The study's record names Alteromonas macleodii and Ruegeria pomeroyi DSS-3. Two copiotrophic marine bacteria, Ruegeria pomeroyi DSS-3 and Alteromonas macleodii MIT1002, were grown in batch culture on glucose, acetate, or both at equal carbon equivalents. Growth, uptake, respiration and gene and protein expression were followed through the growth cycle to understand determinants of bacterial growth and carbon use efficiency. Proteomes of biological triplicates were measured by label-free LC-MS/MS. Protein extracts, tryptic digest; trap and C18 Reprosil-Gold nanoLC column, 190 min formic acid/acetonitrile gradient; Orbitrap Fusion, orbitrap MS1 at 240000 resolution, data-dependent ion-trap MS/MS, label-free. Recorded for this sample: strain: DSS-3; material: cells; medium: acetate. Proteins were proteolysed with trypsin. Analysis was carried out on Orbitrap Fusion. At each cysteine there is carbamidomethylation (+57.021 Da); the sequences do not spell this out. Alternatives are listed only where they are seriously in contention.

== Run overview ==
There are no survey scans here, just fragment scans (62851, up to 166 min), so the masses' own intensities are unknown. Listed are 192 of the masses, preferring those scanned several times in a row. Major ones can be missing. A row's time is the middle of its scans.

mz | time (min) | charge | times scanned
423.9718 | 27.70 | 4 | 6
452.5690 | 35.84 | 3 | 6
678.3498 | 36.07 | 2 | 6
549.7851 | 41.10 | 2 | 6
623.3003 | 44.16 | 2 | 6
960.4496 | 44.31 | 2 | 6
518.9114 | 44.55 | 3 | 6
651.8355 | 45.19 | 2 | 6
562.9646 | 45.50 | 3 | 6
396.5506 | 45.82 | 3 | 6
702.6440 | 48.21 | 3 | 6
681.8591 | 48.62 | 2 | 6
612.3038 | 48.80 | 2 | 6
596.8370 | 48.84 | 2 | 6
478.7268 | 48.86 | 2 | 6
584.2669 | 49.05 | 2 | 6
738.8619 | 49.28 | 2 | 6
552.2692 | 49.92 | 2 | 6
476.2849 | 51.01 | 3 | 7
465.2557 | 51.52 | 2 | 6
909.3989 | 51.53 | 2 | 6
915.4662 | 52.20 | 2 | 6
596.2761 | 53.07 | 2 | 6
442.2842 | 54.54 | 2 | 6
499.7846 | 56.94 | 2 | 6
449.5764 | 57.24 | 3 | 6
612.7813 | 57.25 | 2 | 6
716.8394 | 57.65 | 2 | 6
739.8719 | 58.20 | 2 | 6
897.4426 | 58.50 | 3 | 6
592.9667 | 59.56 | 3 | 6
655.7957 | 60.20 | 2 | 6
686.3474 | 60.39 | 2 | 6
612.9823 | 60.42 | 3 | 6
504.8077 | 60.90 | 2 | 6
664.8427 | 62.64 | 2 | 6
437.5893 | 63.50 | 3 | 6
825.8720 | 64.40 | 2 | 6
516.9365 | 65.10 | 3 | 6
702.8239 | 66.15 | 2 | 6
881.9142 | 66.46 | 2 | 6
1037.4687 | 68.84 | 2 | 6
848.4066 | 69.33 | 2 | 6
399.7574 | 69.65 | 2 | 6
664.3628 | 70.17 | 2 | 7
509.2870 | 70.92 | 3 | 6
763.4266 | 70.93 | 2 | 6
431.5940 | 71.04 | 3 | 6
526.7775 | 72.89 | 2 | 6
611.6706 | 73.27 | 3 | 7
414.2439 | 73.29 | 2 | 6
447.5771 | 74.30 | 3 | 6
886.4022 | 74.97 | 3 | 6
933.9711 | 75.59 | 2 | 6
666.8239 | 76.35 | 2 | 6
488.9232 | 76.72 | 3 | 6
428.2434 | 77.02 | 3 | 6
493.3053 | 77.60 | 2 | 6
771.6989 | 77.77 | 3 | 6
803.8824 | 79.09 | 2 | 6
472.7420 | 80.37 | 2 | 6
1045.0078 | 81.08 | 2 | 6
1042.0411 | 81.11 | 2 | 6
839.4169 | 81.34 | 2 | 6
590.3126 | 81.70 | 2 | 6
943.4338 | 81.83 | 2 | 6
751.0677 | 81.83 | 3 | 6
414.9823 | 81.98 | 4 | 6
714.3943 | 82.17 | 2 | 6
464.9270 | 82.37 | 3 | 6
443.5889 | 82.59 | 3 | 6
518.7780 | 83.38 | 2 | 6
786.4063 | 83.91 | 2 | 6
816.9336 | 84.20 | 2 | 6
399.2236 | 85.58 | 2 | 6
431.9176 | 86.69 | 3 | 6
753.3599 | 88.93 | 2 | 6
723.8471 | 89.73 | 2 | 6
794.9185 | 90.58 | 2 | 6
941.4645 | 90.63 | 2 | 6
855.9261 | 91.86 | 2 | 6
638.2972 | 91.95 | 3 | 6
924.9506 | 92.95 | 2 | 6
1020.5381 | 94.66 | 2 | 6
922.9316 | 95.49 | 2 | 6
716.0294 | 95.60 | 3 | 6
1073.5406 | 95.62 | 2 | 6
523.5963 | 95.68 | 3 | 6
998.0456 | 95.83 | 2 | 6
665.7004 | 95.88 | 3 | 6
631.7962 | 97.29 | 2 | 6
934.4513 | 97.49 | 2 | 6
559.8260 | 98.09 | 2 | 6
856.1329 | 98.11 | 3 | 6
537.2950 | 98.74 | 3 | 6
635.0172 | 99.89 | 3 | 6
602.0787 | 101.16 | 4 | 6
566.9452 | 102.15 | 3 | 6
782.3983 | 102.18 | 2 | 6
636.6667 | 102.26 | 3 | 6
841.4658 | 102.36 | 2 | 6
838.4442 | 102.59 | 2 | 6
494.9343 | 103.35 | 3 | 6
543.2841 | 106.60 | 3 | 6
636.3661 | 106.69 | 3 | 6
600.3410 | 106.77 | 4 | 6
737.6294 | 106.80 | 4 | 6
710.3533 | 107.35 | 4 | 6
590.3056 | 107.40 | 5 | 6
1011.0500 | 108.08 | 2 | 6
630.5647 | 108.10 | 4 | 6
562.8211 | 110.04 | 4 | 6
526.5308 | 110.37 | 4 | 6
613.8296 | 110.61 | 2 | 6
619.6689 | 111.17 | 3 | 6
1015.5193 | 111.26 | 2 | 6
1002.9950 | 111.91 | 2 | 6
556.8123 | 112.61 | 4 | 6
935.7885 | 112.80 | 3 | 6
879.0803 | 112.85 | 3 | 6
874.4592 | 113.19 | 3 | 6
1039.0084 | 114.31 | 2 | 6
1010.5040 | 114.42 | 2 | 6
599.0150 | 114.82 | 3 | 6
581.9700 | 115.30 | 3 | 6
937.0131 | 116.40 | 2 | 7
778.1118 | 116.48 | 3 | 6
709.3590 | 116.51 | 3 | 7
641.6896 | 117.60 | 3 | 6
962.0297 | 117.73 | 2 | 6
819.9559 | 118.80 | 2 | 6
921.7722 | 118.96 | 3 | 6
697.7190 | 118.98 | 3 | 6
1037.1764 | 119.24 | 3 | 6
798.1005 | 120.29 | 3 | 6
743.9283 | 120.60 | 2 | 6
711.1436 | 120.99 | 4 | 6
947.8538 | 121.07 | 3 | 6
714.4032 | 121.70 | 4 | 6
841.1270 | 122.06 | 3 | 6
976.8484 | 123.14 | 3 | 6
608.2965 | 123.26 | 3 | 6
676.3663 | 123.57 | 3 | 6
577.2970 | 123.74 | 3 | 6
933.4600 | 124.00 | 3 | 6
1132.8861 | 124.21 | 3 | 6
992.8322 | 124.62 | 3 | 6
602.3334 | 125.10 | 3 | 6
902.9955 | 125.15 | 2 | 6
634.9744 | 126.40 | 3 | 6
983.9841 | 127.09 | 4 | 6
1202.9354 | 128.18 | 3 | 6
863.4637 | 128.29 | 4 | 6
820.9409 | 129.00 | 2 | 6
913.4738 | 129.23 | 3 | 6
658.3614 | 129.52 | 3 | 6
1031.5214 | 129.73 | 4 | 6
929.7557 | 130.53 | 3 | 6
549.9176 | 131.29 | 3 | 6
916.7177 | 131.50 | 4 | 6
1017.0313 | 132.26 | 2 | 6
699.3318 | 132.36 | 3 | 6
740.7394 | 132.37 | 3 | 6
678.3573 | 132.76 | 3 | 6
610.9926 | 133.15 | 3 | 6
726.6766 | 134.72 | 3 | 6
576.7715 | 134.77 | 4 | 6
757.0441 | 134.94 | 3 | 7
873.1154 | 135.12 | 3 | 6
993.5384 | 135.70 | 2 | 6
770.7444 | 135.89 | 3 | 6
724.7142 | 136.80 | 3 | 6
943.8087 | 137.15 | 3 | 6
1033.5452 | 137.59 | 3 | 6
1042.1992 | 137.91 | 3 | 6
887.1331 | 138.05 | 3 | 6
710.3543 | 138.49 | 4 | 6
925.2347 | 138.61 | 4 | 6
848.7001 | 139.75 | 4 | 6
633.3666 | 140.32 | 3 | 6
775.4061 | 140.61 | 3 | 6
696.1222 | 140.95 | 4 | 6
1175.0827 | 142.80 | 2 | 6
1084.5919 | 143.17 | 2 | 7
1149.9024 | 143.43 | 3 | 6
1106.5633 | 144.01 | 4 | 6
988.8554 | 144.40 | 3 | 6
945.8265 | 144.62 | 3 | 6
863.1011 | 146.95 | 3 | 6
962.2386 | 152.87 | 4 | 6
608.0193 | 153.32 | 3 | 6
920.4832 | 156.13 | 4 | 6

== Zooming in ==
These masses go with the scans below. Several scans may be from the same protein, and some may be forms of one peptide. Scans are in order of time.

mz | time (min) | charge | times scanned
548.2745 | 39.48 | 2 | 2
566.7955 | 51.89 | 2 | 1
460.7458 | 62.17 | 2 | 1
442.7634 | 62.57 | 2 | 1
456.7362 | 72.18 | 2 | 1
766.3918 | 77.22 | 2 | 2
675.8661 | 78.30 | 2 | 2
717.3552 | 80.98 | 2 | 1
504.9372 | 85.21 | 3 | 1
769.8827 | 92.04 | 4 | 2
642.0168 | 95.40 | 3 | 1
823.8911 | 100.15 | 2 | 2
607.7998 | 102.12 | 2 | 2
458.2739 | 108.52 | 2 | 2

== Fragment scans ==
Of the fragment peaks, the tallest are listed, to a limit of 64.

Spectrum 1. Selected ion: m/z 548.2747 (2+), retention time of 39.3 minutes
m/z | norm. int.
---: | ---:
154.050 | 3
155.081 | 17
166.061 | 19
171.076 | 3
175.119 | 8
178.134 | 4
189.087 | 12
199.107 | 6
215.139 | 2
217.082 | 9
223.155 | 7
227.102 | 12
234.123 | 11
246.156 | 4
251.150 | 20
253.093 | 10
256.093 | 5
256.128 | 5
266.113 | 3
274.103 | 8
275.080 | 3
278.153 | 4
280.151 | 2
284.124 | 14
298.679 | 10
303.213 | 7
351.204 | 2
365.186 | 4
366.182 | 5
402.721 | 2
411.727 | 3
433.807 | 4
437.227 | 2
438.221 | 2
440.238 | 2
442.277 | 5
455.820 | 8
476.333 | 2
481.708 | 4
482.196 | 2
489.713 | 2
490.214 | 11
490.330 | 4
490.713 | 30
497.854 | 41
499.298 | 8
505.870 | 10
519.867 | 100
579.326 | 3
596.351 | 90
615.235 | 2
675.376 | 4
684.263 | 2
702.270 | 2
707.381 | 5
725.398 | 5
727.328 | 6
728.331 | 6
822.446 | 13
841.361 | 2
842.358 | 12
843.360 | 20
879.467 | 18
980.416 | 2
Labelled peaks: 175.119 [y1]; 246.156 [y2]; 442.277 [y4]; 499.298 [y5]; 596.351 [y6]; 298.679 [y6^2]; 725.398 [y7]; 822.446 [y8]; 411.727 [y8^2]; 879.467 [y9]; 440.238 [y9^2]; 217.082 [b2]; 274.103 [b3]; 579.326 [y6-17]; 707.381 [y7-18]; 402.721 [y8-18^2]; 256.093 [b3-18]; 189.087 [a2]; 266.113 [int(EGP-18)]; 284.124 [int(EGP)]; 351.204 [int(PGPV)]
Match: SEGPEPGPVAR, 99%

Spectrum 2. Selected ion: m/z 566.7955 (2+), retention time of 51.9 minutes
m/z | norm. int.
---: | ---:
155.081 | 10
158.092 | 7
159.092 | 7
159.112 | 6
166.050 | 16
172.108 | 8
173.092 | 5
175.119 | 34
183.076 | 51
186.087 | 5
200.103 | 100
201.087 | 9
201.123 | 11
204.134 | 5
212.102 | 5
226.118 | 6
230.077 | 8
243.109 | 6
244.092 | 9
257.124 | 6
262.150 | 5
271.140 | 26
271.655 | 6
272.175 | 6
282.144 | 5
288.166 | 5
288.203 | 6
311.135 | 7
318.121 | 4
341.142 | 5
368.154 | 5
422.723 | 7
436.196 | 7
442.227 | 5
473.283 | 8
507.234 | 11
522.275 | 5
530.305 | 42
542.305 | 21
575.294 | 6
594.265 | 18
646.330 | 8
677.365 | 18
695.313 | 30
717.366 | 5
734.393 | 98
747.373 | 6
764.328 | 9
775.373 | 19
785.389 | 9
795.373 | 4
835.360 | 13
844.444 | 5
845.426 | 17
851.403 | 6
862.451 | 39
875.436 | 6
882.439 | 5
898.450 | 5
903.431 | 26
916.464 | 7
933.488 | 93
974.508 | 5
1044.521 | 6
Labelled peaks: 175.119 [y1]; 288.203 [y2]; 473.283 [y4]; 530.305 [y5]; 677.365 [y6]; 734.393 [y7]; 862.451 [y8]; 933.488 [y9]; 200.103 [b2]; 271.140 [b3]; 158.092 [y1-17]; 717.366 [y7-17]; 845.426 [y8-17]; 916.464 [y9-17]; 1044.521 [y10-17]; 183.076 [b2-17]; 172.108 [a2]; 186.087 [int(QG)]; 243.109 [int(GGQ)]; 257.124 [int(AQG)]
Match: AQAQGFGGQIR, 99%

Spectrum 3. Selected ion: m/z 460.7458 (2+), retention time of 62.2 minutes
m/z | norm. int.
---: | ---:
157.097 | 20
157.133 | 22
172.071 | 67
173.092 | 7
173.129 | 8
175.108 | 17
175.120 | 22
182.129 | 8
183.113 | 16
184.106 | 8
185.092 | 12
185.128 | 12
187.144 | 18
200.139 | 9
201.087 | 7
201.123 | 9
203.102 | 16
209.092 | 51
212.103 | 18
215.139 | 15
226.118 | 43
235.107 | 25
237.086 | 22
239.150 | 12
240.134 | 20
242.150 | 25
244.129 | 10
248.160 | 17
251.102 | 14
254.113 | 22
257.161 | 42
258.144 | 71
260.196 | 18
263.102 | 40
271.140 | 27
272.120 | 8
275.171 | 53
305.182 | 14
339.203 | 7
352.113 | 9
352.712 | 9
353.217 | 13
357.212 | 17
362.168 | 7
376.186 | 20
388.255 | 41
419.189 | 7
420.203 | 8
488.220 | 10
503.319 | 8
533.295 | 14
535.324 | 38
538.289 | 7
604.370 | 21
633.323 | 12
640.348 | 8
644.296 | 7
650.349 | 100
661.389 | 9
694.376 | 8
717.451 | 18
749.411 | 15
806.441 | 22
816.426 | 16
Labelled peaks: 275.171 [y2]; 388.255 [y3]; 535.324 [y4]; 650.349 [y5]; 749.411 [y6]; 806.441 [y7]; 172.071 [b2]; 271.140 [b3]; 257.161 [y2-18]; 258.144 [y2-17]; 633.323 [y5-17]; 254.113 [b3-17]; 362.168 [int(VDF)]; 376.186 [int(DFI)]; 419.189 [int(GVDF)]
Match: NGVDFIQK, 99%

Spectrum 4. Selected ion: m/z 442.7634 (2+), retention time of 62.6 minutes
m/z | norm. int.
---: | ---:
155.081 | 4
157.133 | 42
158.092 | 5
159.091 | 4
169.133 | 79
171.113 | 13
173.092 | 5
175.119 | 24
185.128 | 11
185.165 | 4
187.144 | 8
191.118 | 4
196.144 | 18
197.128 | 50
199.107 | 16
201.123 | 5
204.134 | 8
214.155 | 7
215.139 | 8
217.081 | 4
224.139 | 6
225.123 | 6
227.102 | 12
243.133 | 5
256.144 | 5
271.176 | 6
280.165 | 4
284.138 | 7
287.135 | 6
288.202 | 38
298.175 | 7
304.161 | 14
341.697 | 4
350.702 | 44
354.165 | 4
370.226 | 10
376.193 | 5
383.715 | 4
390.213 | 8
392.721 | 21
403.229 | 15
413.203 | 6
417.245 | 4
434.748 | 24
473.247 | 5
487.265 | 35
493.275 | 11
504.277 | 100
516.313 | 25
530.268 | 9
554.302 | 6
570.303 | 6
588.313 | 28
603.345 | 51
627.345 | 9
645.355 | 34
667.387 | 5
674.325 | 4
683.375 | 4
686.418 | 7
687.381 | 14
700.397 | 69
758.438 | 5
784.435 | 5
Labelled peaks: 175.119 [y1]; 288.202 [y2]; 417.245 [y3]; 504.277 [y4]; 603.345 [y5]; 700.397 [y6]; 350.702 [y6^2]; 185.128 [b2]; 158.092 [y1-17]; 271.176 [y2-17]; 683.375 [y6-17]; 341.697 [y6-18^2]; 157.133 [a2]; 413.203 [int(PVSE)]
Match: ALPVSEIR, 99%
Probably mixed in: TPVTPWGK/2 at m/z 443.24, with 199.107 [b2]; 204.134 [y2]; 298.175 [b3]; 390.213 [y3]; 487.265 [y4]; 588.313 [y5]; 687.381 [y6]; 784.435 [y7]

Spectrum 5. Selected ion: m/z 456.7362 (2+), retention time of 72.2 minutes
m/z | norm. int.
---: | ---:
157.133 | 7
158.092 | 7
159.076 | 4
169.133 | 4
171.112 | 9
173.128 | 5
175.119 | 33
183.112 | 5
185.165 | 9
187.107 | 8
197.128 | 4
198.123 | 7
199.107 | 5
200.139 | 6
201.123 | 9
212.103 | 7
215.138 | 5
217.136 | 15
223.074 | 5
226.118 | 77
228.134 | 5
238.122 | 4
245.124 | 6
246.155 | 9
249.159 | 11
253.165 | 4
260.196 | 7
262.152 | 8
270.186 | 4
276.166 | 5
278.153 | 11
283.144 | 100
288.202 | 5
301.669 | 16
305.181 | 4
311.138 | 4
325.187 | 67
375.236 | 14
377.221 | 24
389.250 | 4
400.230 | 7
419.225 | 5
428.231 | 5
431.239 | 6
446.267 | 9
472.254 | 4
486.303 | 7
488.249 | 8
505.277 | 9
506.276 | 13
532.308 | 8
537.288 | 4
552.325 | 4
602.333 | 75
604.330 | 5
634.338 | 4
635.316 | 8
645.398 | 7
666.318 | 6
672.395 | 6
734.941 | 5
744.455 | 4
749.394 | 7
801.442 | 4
Labelled peaks: 278.153 [y2]; 377.221 [y3]; 505.277 [y4]; 602.333 [y5]; 301.669 [y5^2]; 749.394 [y6]; 311.138 [b2]; 635.316 [b5]; 488.249 [y4-17]; 283.144 [a2]; 325.187 [int(PQV)]; 472.254 [int(FPQV)]
Match: YFPQVMK, 99%

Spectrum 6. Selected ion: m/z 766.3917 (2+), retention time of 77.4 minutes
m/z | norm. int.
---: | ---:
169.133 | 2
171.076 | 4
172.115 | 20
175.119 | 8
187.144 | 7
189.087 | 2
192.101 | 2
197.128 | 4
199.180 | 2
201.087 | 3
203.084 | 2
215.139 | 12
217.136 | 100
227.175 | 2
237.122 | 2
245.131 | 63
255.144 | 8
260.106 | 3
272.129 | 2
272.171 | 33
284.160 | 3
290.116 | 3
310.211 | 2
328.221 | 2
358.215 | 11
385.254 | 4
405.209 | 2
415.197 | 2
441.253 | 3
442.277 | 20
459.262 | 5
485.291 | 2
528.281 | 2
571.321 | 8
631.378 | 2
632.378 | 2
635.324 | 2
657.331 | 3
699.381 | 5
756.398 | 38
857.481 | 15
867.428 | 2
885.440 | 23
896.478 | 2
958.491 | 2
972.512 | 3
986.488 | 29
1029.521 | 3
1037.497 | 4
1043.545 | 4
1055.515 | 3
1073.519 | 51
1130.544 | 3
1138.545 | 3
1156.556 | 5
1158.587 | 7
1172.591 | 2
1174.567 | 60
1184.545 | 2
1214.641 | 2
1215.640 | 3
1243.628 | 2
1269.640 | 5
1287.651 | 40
Labelled peaks: 175.119 [y1]; 272.171 [y2]; 385.254 [y3]; 442.277 [y4]; 571.321 [y5]; 699.381 [y6]; 756.398 [y7]; 885.440 [y8]; 986.488 [y9]; 1073.519 [y10]; 1174.567 [y11]; 1287.651 [y12]; 245.131 [b2]; 358.215 [b3]; 459.262 [b4]; 255.144 [y2-17]; 867.428 [y8-18]; 1055.515 [y10-18]; 1156.556 [y11-18]; 1269.640 [y12-18]; 635.324 [y12-18^2]; 441.253 [b4-18]; 528.281 [b5-18]; 217.136 [a2]; 171.076 [int(TS-18)]; 187.144 [int(LT-28)]; 189.087 [int(TS)]; 197.128 [int(LT-18)]; 199.180 [int(IL-28)]; 215.139 [int(LT)]; 227.175 [int(IL)]; 310.211 [int(ILT-18)]; 328.221 [int(ILT)]
Match: MILTSTEGQEGLPR, 99%

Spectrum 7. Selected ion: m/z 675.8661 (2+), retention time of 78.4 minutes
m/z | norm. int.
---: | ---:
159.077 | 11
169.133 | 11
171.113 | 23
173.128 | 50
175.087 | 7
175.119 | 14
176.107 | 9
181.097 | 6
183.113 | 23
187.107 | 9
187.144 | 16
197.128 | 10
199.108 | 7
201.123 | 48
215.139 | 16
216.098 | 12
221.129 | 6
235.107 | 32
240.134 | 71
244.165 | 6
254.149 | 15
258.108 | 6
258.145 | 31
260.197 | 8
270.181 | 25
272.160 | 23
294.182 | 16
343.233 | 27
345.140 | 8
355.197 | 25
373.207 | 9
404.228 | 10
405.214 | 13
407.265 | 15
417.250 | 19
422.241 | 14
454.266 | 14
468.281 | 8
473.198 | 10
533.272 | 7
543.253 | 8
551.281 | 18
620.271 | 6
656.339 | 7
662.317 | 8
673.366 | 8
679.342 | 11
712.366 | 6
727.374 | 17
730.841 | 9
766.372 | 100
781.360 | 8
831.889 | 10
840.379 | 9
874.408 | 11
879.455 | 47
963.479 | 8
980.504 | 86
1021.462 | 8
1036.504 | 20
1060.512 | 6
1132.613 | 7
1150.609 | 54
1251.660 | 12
Labelled peaks: 294.182 [y2]; 422.241 [y3]; 551.281 [y4]; 679.342 [y5]; 766.372 [y6]; 879.455 [y7]; 980.504 [y8]; 1150.609 [y10]; 1251.660 [y11]; 201.123 [b2]; 258.145 [b3]; 404.228 [y3-18]; 405.214 [y3-17]; 533.272 [y4-18]; 662.317 [y5-17]; 963.479 [y8-17]; 183.113 [b2-18]; 240.134 [b3-18]; 454.266 [b5-18]; 173.128 [a2]; 159.077 [int(TG)]; 171.113 [int(GL)]; 187.144 [int(LT-28)]; 197.128 [int(LT-18)]; 215.139 [int(LT)]; 216.098 [int(SQ)]; 254.149 [int(TGL-18)]; 258.108 [int(QE)]; 272.160 [int(TGL)]; 345.140 [int(SQE)]; 373.207 [int(TGLT)]; 473.198 [int(SQEQ)]
Match: VTGLTISQEQFK, 99%
Probably mixed in: RGEAELAM[+15.9949]LPVENTTYGR/3 at m/z 675.00, with 175.119 [y1]; 543.253 [b5]; 656.339 [b6]; 727.374 [b7]; 840.379 [y7]; 874.408 [b8]; 1036.504 [y9]

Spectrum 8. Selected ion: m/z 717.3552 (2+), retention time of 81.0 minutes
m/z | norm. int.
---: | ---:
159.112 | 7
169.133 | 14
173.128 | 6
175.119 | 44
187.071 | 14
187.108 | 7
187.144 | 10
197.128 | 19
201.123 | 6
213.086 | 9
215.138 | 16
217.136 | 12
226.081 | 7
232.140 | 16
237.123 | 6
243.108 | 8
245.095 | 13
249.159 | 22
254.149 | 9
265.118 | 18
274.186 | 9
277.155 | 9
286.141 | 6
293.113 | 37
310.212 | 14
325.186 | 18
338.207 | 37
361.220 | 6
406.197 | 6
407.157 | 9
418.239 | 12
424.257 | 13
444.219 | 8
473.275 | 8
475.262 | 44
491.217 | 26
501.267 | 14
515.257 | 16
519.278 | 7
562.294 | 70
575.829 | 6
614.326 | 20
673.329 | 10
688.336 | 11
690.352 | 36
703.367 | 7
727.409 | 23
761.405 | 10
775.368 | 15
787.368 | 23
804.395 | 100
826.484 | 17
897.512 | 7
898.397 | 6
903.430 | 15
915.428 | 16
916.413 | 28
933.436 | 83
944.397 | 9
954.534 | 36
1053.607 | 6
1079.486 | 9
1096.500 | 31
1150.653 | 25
Labelled peaks: nothing assigned
Match: no reliable match

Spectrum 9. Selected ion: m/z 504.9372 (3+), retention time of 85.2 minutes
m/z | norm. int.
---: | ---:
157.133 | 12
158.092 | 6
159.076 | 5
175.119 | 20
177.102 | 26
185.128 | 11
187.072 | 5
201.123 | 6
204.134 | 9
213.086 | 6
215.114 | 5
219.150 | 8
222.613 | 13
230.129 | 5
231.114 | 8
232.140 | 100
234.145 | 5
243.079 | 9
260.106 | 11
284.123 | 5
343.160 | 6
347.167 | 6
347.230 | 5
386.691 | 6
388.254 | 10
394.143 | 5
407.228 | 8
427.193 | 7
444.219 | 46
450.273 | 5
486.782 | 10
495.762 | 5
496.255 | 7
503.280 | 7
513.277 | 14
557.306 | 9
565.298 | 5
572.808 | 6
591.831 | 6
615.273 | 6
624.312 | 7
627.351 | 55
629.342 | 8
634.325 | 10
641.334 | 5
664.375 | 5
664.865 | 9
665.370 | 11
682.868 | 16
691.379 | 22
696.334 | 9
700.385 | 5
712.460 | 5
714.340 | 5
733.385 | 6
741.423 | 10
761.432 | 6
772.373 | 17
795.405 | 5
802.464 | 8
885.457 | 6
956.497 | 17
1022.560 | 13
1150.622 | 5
Labelled peaks: 175.119 [y1]; 232.140 [y2]; 347.167 [y3]; 444.219 [y4]; 222.613 [y4^2]; 557.306 [y5]; 741.423 [y7]; 591.831 [y11^2]; 627.351 [y12^2]; 691.379 [y13^2]; 260.106 [b2]; 772.373 [b7]; 386.691 [b7^2]; 885.457 [b8]; 956.497 [b9]; 641.334 [b12^2]; 158.092 [y1-17]; 215.114 [y2-17]; 427.193 [y4-17]; 682.868 [y13-17^2]; 243.079 [b2-17]; 157.133 [int(IA-28)]; 185.128 [int(IA)]; 213.086 [int(PD)]
Match: MQAGRLDIALPDGR, 99%
Probably mixed in: AKDGDQVVMDFVGK/3 at m/z 503.59, with 204.134 [y2]; 450.273 [y4]; 565.298 [y5]; 615.273 [b6]; 696.334 [y6]; 714.340 [b7]; 795.405 [y7]

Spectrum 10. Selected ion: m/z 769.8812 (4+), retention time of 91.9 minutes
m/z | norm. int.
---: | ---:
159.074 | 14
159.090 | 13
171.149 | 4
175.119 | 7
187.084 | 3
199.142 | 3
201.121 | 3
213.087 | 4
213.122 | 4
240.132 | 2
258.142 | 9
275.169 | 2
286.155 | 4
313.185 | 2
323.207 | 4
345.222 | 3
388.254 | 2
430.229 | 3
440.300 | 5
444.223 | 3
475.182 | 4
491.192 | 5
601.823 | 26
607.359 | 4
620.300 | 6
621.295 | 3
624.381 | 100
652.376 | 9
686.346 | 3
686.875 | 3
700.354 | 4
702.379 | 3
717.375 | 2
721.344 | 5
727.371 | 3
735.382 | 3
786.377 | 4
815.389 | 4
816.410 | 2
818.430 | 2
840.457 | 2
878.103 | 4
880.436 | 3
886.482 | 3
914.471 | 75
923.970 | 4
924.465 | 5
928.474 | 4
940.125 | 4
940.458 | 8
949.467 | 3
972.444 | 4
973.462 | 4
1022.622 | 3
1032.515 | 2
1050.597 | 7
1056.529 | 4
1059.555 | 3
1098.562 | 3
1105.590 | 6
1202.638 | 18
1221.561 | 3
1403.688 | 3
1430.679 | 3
Labelled peaks: nothing assigned
Match: no reliable match
Seems to contain ions of: GLIRPDFDPPALAR/2 at m/z 769.43, with 175.119 [y1]; 440.300 [b4]; 624.381 [y6]; 652.376 [b6]; 886.482 [y8]; 914.471 [b8]; 1098.562 [y10]

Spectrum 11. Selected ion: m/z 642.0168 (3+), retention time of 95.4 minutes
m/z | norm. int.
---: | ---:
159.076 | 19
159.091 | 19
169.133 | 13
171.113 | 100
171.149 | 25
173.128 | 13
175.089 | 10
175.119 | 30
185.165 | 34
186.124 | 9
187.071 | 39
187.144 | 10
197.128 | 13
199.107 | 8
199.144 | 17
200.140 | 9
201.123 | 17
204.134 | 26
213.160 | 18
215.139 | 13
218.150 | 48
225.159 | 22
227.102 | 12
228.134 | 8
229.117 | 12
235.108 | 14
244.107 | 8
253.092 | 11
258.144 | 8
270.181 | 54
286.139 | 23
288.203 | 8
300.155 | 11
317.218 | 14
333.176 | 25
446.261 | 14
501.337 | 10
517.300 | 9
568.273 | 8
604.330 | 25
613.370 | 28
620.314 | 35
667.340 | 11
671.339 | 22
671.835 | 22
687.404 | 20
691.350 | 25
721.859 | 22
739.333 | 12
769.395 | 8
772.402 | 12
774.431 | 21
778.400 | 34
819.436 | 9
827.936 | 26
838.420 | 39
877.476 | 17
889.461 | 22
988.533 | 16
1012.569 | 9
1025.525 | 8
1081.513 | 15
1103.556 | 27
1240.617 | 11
Labelled peaks: 218.150 [y2]; 333.176 [y3]; 446.261 [y4]; 517.300 [y5]; 604.330 [y6]; 774.431 [y8]; 889.461 [y9]; 988.533 [y10]; 1103.556 [y11]; 1240.617 [y12]; 671.339 [y13^2]; 721.859 [y14^2]; 778.400 [y15^2]; 827.936 [y16^2]; 877.476 [y17^2]; 171.113 [b2]; 270.181 [b3]; 200.140 [y2-18]; 201.123 [y2-17]; 769.395 [y15-18^2]; 159.076 [int(SA)]; 171.149 [int(VV-28)]; 185.165 [int(VL-28)]; 187.071 [int(DA)]; 187.144 [int(LT-28)]; 197.128 [int(LT-18)]; 199.144 [int(VV)]; 213.160 [int(VL)]; 215.139 [int(LT)]; 229.117 [int(LD)]; 253.092 [int(HD)]; 258.144 [int(GLS)]; 286.139 [int(DGL)]; 300.155 [int(ALD)]; 671.835 [y13^2 isotope]
Match: VAVVLTTHDVDGLSALDAK, 99%

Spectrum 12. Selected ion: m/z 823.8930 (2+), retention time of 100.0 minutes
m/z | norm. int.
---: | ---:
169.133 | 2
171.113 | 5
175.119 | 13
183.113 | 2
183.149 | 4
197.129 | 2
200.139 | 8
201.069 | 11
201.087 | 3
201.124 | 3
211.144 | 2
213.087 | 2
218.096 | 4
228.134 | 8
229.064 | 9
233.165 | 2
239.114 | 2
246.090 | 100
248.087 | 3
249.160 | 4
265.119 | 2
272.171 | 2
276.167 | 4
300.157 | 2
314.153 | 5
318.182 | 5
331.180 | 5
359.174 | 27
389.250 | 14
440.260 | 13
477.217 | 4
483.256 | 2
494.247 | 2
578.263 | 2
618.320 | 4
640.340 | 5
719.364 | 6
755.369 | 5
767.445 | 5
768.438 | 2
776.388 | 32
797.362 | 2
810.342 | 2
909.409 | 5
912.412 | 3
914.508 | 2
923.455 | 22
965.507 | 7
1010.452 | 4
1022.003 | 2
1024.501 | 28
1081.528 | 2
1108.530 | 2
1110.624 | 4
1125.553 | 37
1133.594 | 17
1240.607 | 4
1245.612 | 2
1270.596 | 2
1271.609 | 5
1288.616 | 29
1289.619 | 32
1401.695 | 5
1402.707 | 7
Labelled peaks: 175.119 [y1]; 276.167 [y2]; 389.250 [y3]; 618.320 [y5]; 719.364 [y6]; 776.388 [y7]; 923.455 [y8]; 1024.501 [y9]; 1125.553 [y10]; 1288.616 [y11]; 1401.695 [y12]; 246.090 [b2]; 359.174 [b3]; 1108.530 [y10-17]; 1270.596 [y11-18]; 229.064 [b2-17]; 218.096 [a2]; 331.180 [a3]; 200.139 [int(NI-28)]; 228.134 [int(NI)]; 265.119 [int(YT)]; 1289.619 [y11 isotope]; 1402.707 [y12 isotope]
Match: MNIYTTFGTNDLTR, 99%

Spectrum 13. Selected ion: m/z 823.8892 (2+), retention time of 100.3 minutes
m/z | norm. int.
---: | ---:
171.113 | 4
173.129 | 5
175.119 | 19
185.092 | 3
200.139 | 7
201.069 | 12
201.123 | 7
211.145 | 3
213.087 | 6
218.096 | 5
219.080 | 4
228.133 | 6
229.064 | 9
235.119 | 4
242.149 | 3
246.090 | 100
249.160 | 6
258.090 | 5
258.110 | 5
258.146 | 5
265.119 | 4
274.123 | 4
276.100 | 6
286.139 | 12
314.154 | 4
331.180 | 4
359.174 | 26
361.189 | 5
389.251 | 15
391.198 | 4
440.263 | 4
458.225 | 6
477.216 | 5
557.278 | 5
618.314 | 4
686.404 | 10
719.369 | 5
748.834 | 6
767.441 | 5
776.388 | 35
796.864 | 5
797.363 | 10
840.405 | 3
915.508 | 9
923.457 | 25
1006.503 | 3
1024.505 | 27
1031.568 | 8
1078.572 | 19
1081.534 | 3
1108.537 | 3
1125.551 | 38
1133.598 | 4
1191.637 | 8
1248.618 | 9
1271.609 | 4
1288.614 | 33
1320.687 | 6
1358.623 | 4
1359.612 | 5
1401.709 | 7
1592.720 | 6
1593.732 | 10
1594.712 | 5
The same precursor as scan 12 and at about the same time. Shared peaks include scan 12's y5, y6, y7, y8, y9, y10, y11 and y12.
Labelled peaks: 175.119 [y1]; 389.251 [y3]; 618.314 [y5]; 719.369 [y6]; 776.388 [y7]; 923.457 [y8]; 1024.505 [y9]; 1125.551 [y10]; 1288.614 [y11]; 1401.709 [y12]; 246.090 [b2]; 359.174 [b3]; 1006.503 [y9-18]; 229.064 [b2-17]; 218.096 [a2]; 331.180 [a3]; 200.139 [int(NI-28)]; 228.133 [int(NI)]; 265.119 [int(YT)]; 391.198 [int(NIY)]
Match: MNIYTTFGTNDLTR, 90%

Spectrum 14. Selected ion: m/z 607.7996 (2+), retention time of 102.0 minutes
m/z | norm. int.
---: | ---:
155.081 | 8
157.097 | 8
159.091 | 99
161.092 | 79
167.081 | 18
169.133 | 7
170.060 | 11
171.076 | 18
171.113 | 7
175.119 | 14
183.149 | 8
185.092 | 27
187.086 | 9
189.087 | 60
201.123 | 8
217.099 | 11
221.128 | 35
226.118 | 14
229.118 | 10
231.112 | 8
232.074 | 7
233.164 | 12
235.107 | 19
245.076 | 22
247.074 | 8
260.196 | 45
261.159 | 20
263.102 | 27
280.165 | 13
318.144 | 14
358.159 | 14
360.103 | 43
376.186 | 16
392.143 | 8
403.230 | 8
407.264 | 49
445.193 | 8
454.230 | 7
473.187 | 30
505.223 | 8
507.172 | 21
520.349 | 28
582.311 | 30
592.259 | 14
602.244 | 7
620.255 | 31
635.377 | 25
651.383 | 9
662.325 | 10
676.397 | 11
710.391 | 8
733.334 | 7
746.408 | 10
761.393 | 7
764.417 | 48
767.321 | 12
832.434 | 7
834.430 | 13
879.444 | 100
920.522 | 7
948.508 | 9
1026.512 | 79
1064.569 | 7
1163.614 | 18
Labelled peaks: 260.196 [y2]; 407.264 [y3]; 520.349 [y4]; 635.377 [y5]; 764.417 [y6]; 879.444 [y7]; 1026.512 [y8]; 189.087 [b2]; 746.408 [y6-18]; 171.076 [b2-18]; 318.144 [b3-18]; 161.092 [a2]; 201.123 [int(DL-28)]; 229.118 [int(DL)]; 233.164 [int(LF-28)]; 235.107 [int(FD-28)]; 245.076 [int(DE)]; 261.159 [int(LF)]; 263.102 [int(FD)]; 358.159 [int(EDL)]; 360.103 [int(DED)]; 376.186 [int(DLF)]; 392.143 [int(FDE)]; 473.187 [int(DEDL)]; 507.172 [int(FDED)]
Match: STFDEDLFLK, 99%

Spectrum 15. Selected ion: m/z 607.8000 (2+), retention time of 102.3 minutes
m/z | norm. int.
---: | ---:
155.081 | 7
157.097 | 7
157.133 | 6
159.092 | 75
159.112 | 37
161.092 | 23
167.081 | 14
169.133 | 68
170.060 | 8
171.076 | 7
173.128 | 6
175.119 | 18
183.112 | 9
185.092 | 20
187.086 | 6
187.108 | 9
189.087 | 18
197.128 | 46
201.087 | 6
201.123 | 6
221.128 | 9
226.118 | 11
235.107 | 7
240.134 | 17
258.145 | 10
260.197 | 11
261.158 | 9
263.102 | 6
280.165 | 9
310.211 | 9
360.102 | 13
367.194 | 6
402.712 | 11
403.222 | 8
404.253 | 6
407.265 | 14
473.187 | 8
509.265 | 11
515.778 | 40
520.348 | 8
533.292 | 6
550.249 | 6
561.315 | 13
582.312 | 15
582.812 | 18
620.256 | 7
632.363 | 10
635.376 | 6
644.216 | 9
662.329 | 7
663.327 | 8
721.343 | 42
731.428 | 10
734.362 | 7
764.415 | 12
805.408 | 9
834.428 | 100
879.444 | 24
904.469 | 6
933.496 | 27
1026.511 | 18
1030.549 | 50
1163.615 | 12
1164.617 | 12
Same precursor as scan 14 and at about the same time. Recurring here: scan 14's b2, y2, y3, y4, y5, y6, y7 and y8.
Labelled peaks: 260.197 [y2]; 407.265 [y3]; 520.348 [y4]; 635.376 [y5]; 764.415 [y6]; 879.444 [y7]; 1026.511 [y8]; 189.087 [b2]; 171.076 [b2-18]; 161.092 [a2]
Match: STFDEDLFLK, 90%

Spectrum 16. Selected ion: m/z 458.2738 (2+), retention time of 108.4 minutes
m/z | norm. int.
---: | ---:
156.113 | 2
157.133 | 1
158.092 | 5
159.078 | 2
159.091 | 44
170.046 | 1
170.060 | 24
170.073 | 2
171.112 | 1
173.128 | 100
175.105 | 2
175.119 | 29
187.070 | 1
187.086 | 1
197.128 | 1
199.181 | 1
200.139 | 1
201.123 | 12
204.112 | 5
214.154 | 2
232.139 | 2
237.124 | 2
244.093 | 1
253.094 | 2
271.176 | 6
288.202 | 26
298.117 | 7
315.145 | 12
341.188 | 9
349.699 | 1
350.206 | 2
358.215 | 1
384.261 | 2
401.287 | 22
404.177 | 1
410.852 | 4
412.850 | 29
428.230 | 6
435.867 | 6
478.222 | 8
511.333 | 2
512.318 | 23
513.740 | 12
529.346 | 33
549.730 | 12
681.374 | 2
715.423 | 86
Labelled peaks: 175.119 [y1]; 288.202 [y2]; 401.287 [y3]; 529.346 [y4]; 715.423 [y5]; 358.215 [y5^2]; 201.123 [b2]; 158.092 [y1-17]; 271.176 [y2-17]; 384.261 [y3-17]; 511.333 [y4-18]; 512.318 [y4-17]; 349.699 [y5-17^2]; 173.128 [a2]; 315.145 [int(WQ)]; 428.230 [int(IWQ)]; 159.091 [imm(W)]
Match: SIWQLIR, 99%

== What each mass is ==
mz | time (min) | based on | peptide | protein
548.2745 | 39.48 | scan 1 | SEGPEPGPVAR | cfa
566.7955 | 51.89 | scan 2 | AQAQGFGGQIR | Uncharacterized protein (Q5LM32)
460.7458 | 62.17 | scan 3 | NGVDFIQK | cfa
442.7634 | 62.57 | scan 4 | ALPVSEIR | Oxidoreductase molybdopterin-binding domain-containing protein (Q5LWV9)
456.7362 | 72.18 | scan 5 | YFPQVMK | cfa
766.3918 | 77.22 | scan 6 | MILTSTEGQEGLPR | cfa
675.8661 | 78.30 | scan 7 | VTGLTISQEQFK | cfa
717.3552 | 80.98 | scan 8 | unlabelled | -
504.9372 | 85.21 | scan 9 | MQAGRLDIALPDGR | cfa
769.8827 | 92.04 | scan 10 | unlabelled | -
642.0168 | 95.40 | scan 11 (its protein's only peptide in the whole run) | VAVVLTTHDVDGLSALDAK | SPO3733 (rests on one peptide)
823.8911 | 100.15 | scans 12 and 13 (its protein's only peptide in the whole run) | MNIYTTFGTNDLTR | Glyoxalase/fosfomycin resistance/dioxygenase domain-containing protein (Q5LUY0) (rests on one peptide)
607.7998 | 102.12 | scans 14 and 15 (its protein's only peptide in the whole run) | STFDEDLFLK | Carboxymuconolactone decarboxylase family protein (Q5LT25) (rests on one peptide)
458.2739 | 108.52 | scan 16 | SIWQLIR | Oxidoreductase molybdopterin-binding domain-containing protein (Q5LWV9)

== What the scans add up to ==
- Scans 1, 3, 5, 6, 7 and 9: 6 peptides of Cyclopropane-fatty-acyl-phospholipid synthase (cfa, Q5LS52). These scans cover residues 1-21, 26-39, 43-53, 211-222 and 302-309 of its 404 residues.
- Scans 4 and 16: 2 peptides of Oxidoreductase molybdopterin-binding domain-containing protein (SPO0162, Q5LWV9). These scans cover residues 51-58 and 151-157 of its 162 residues.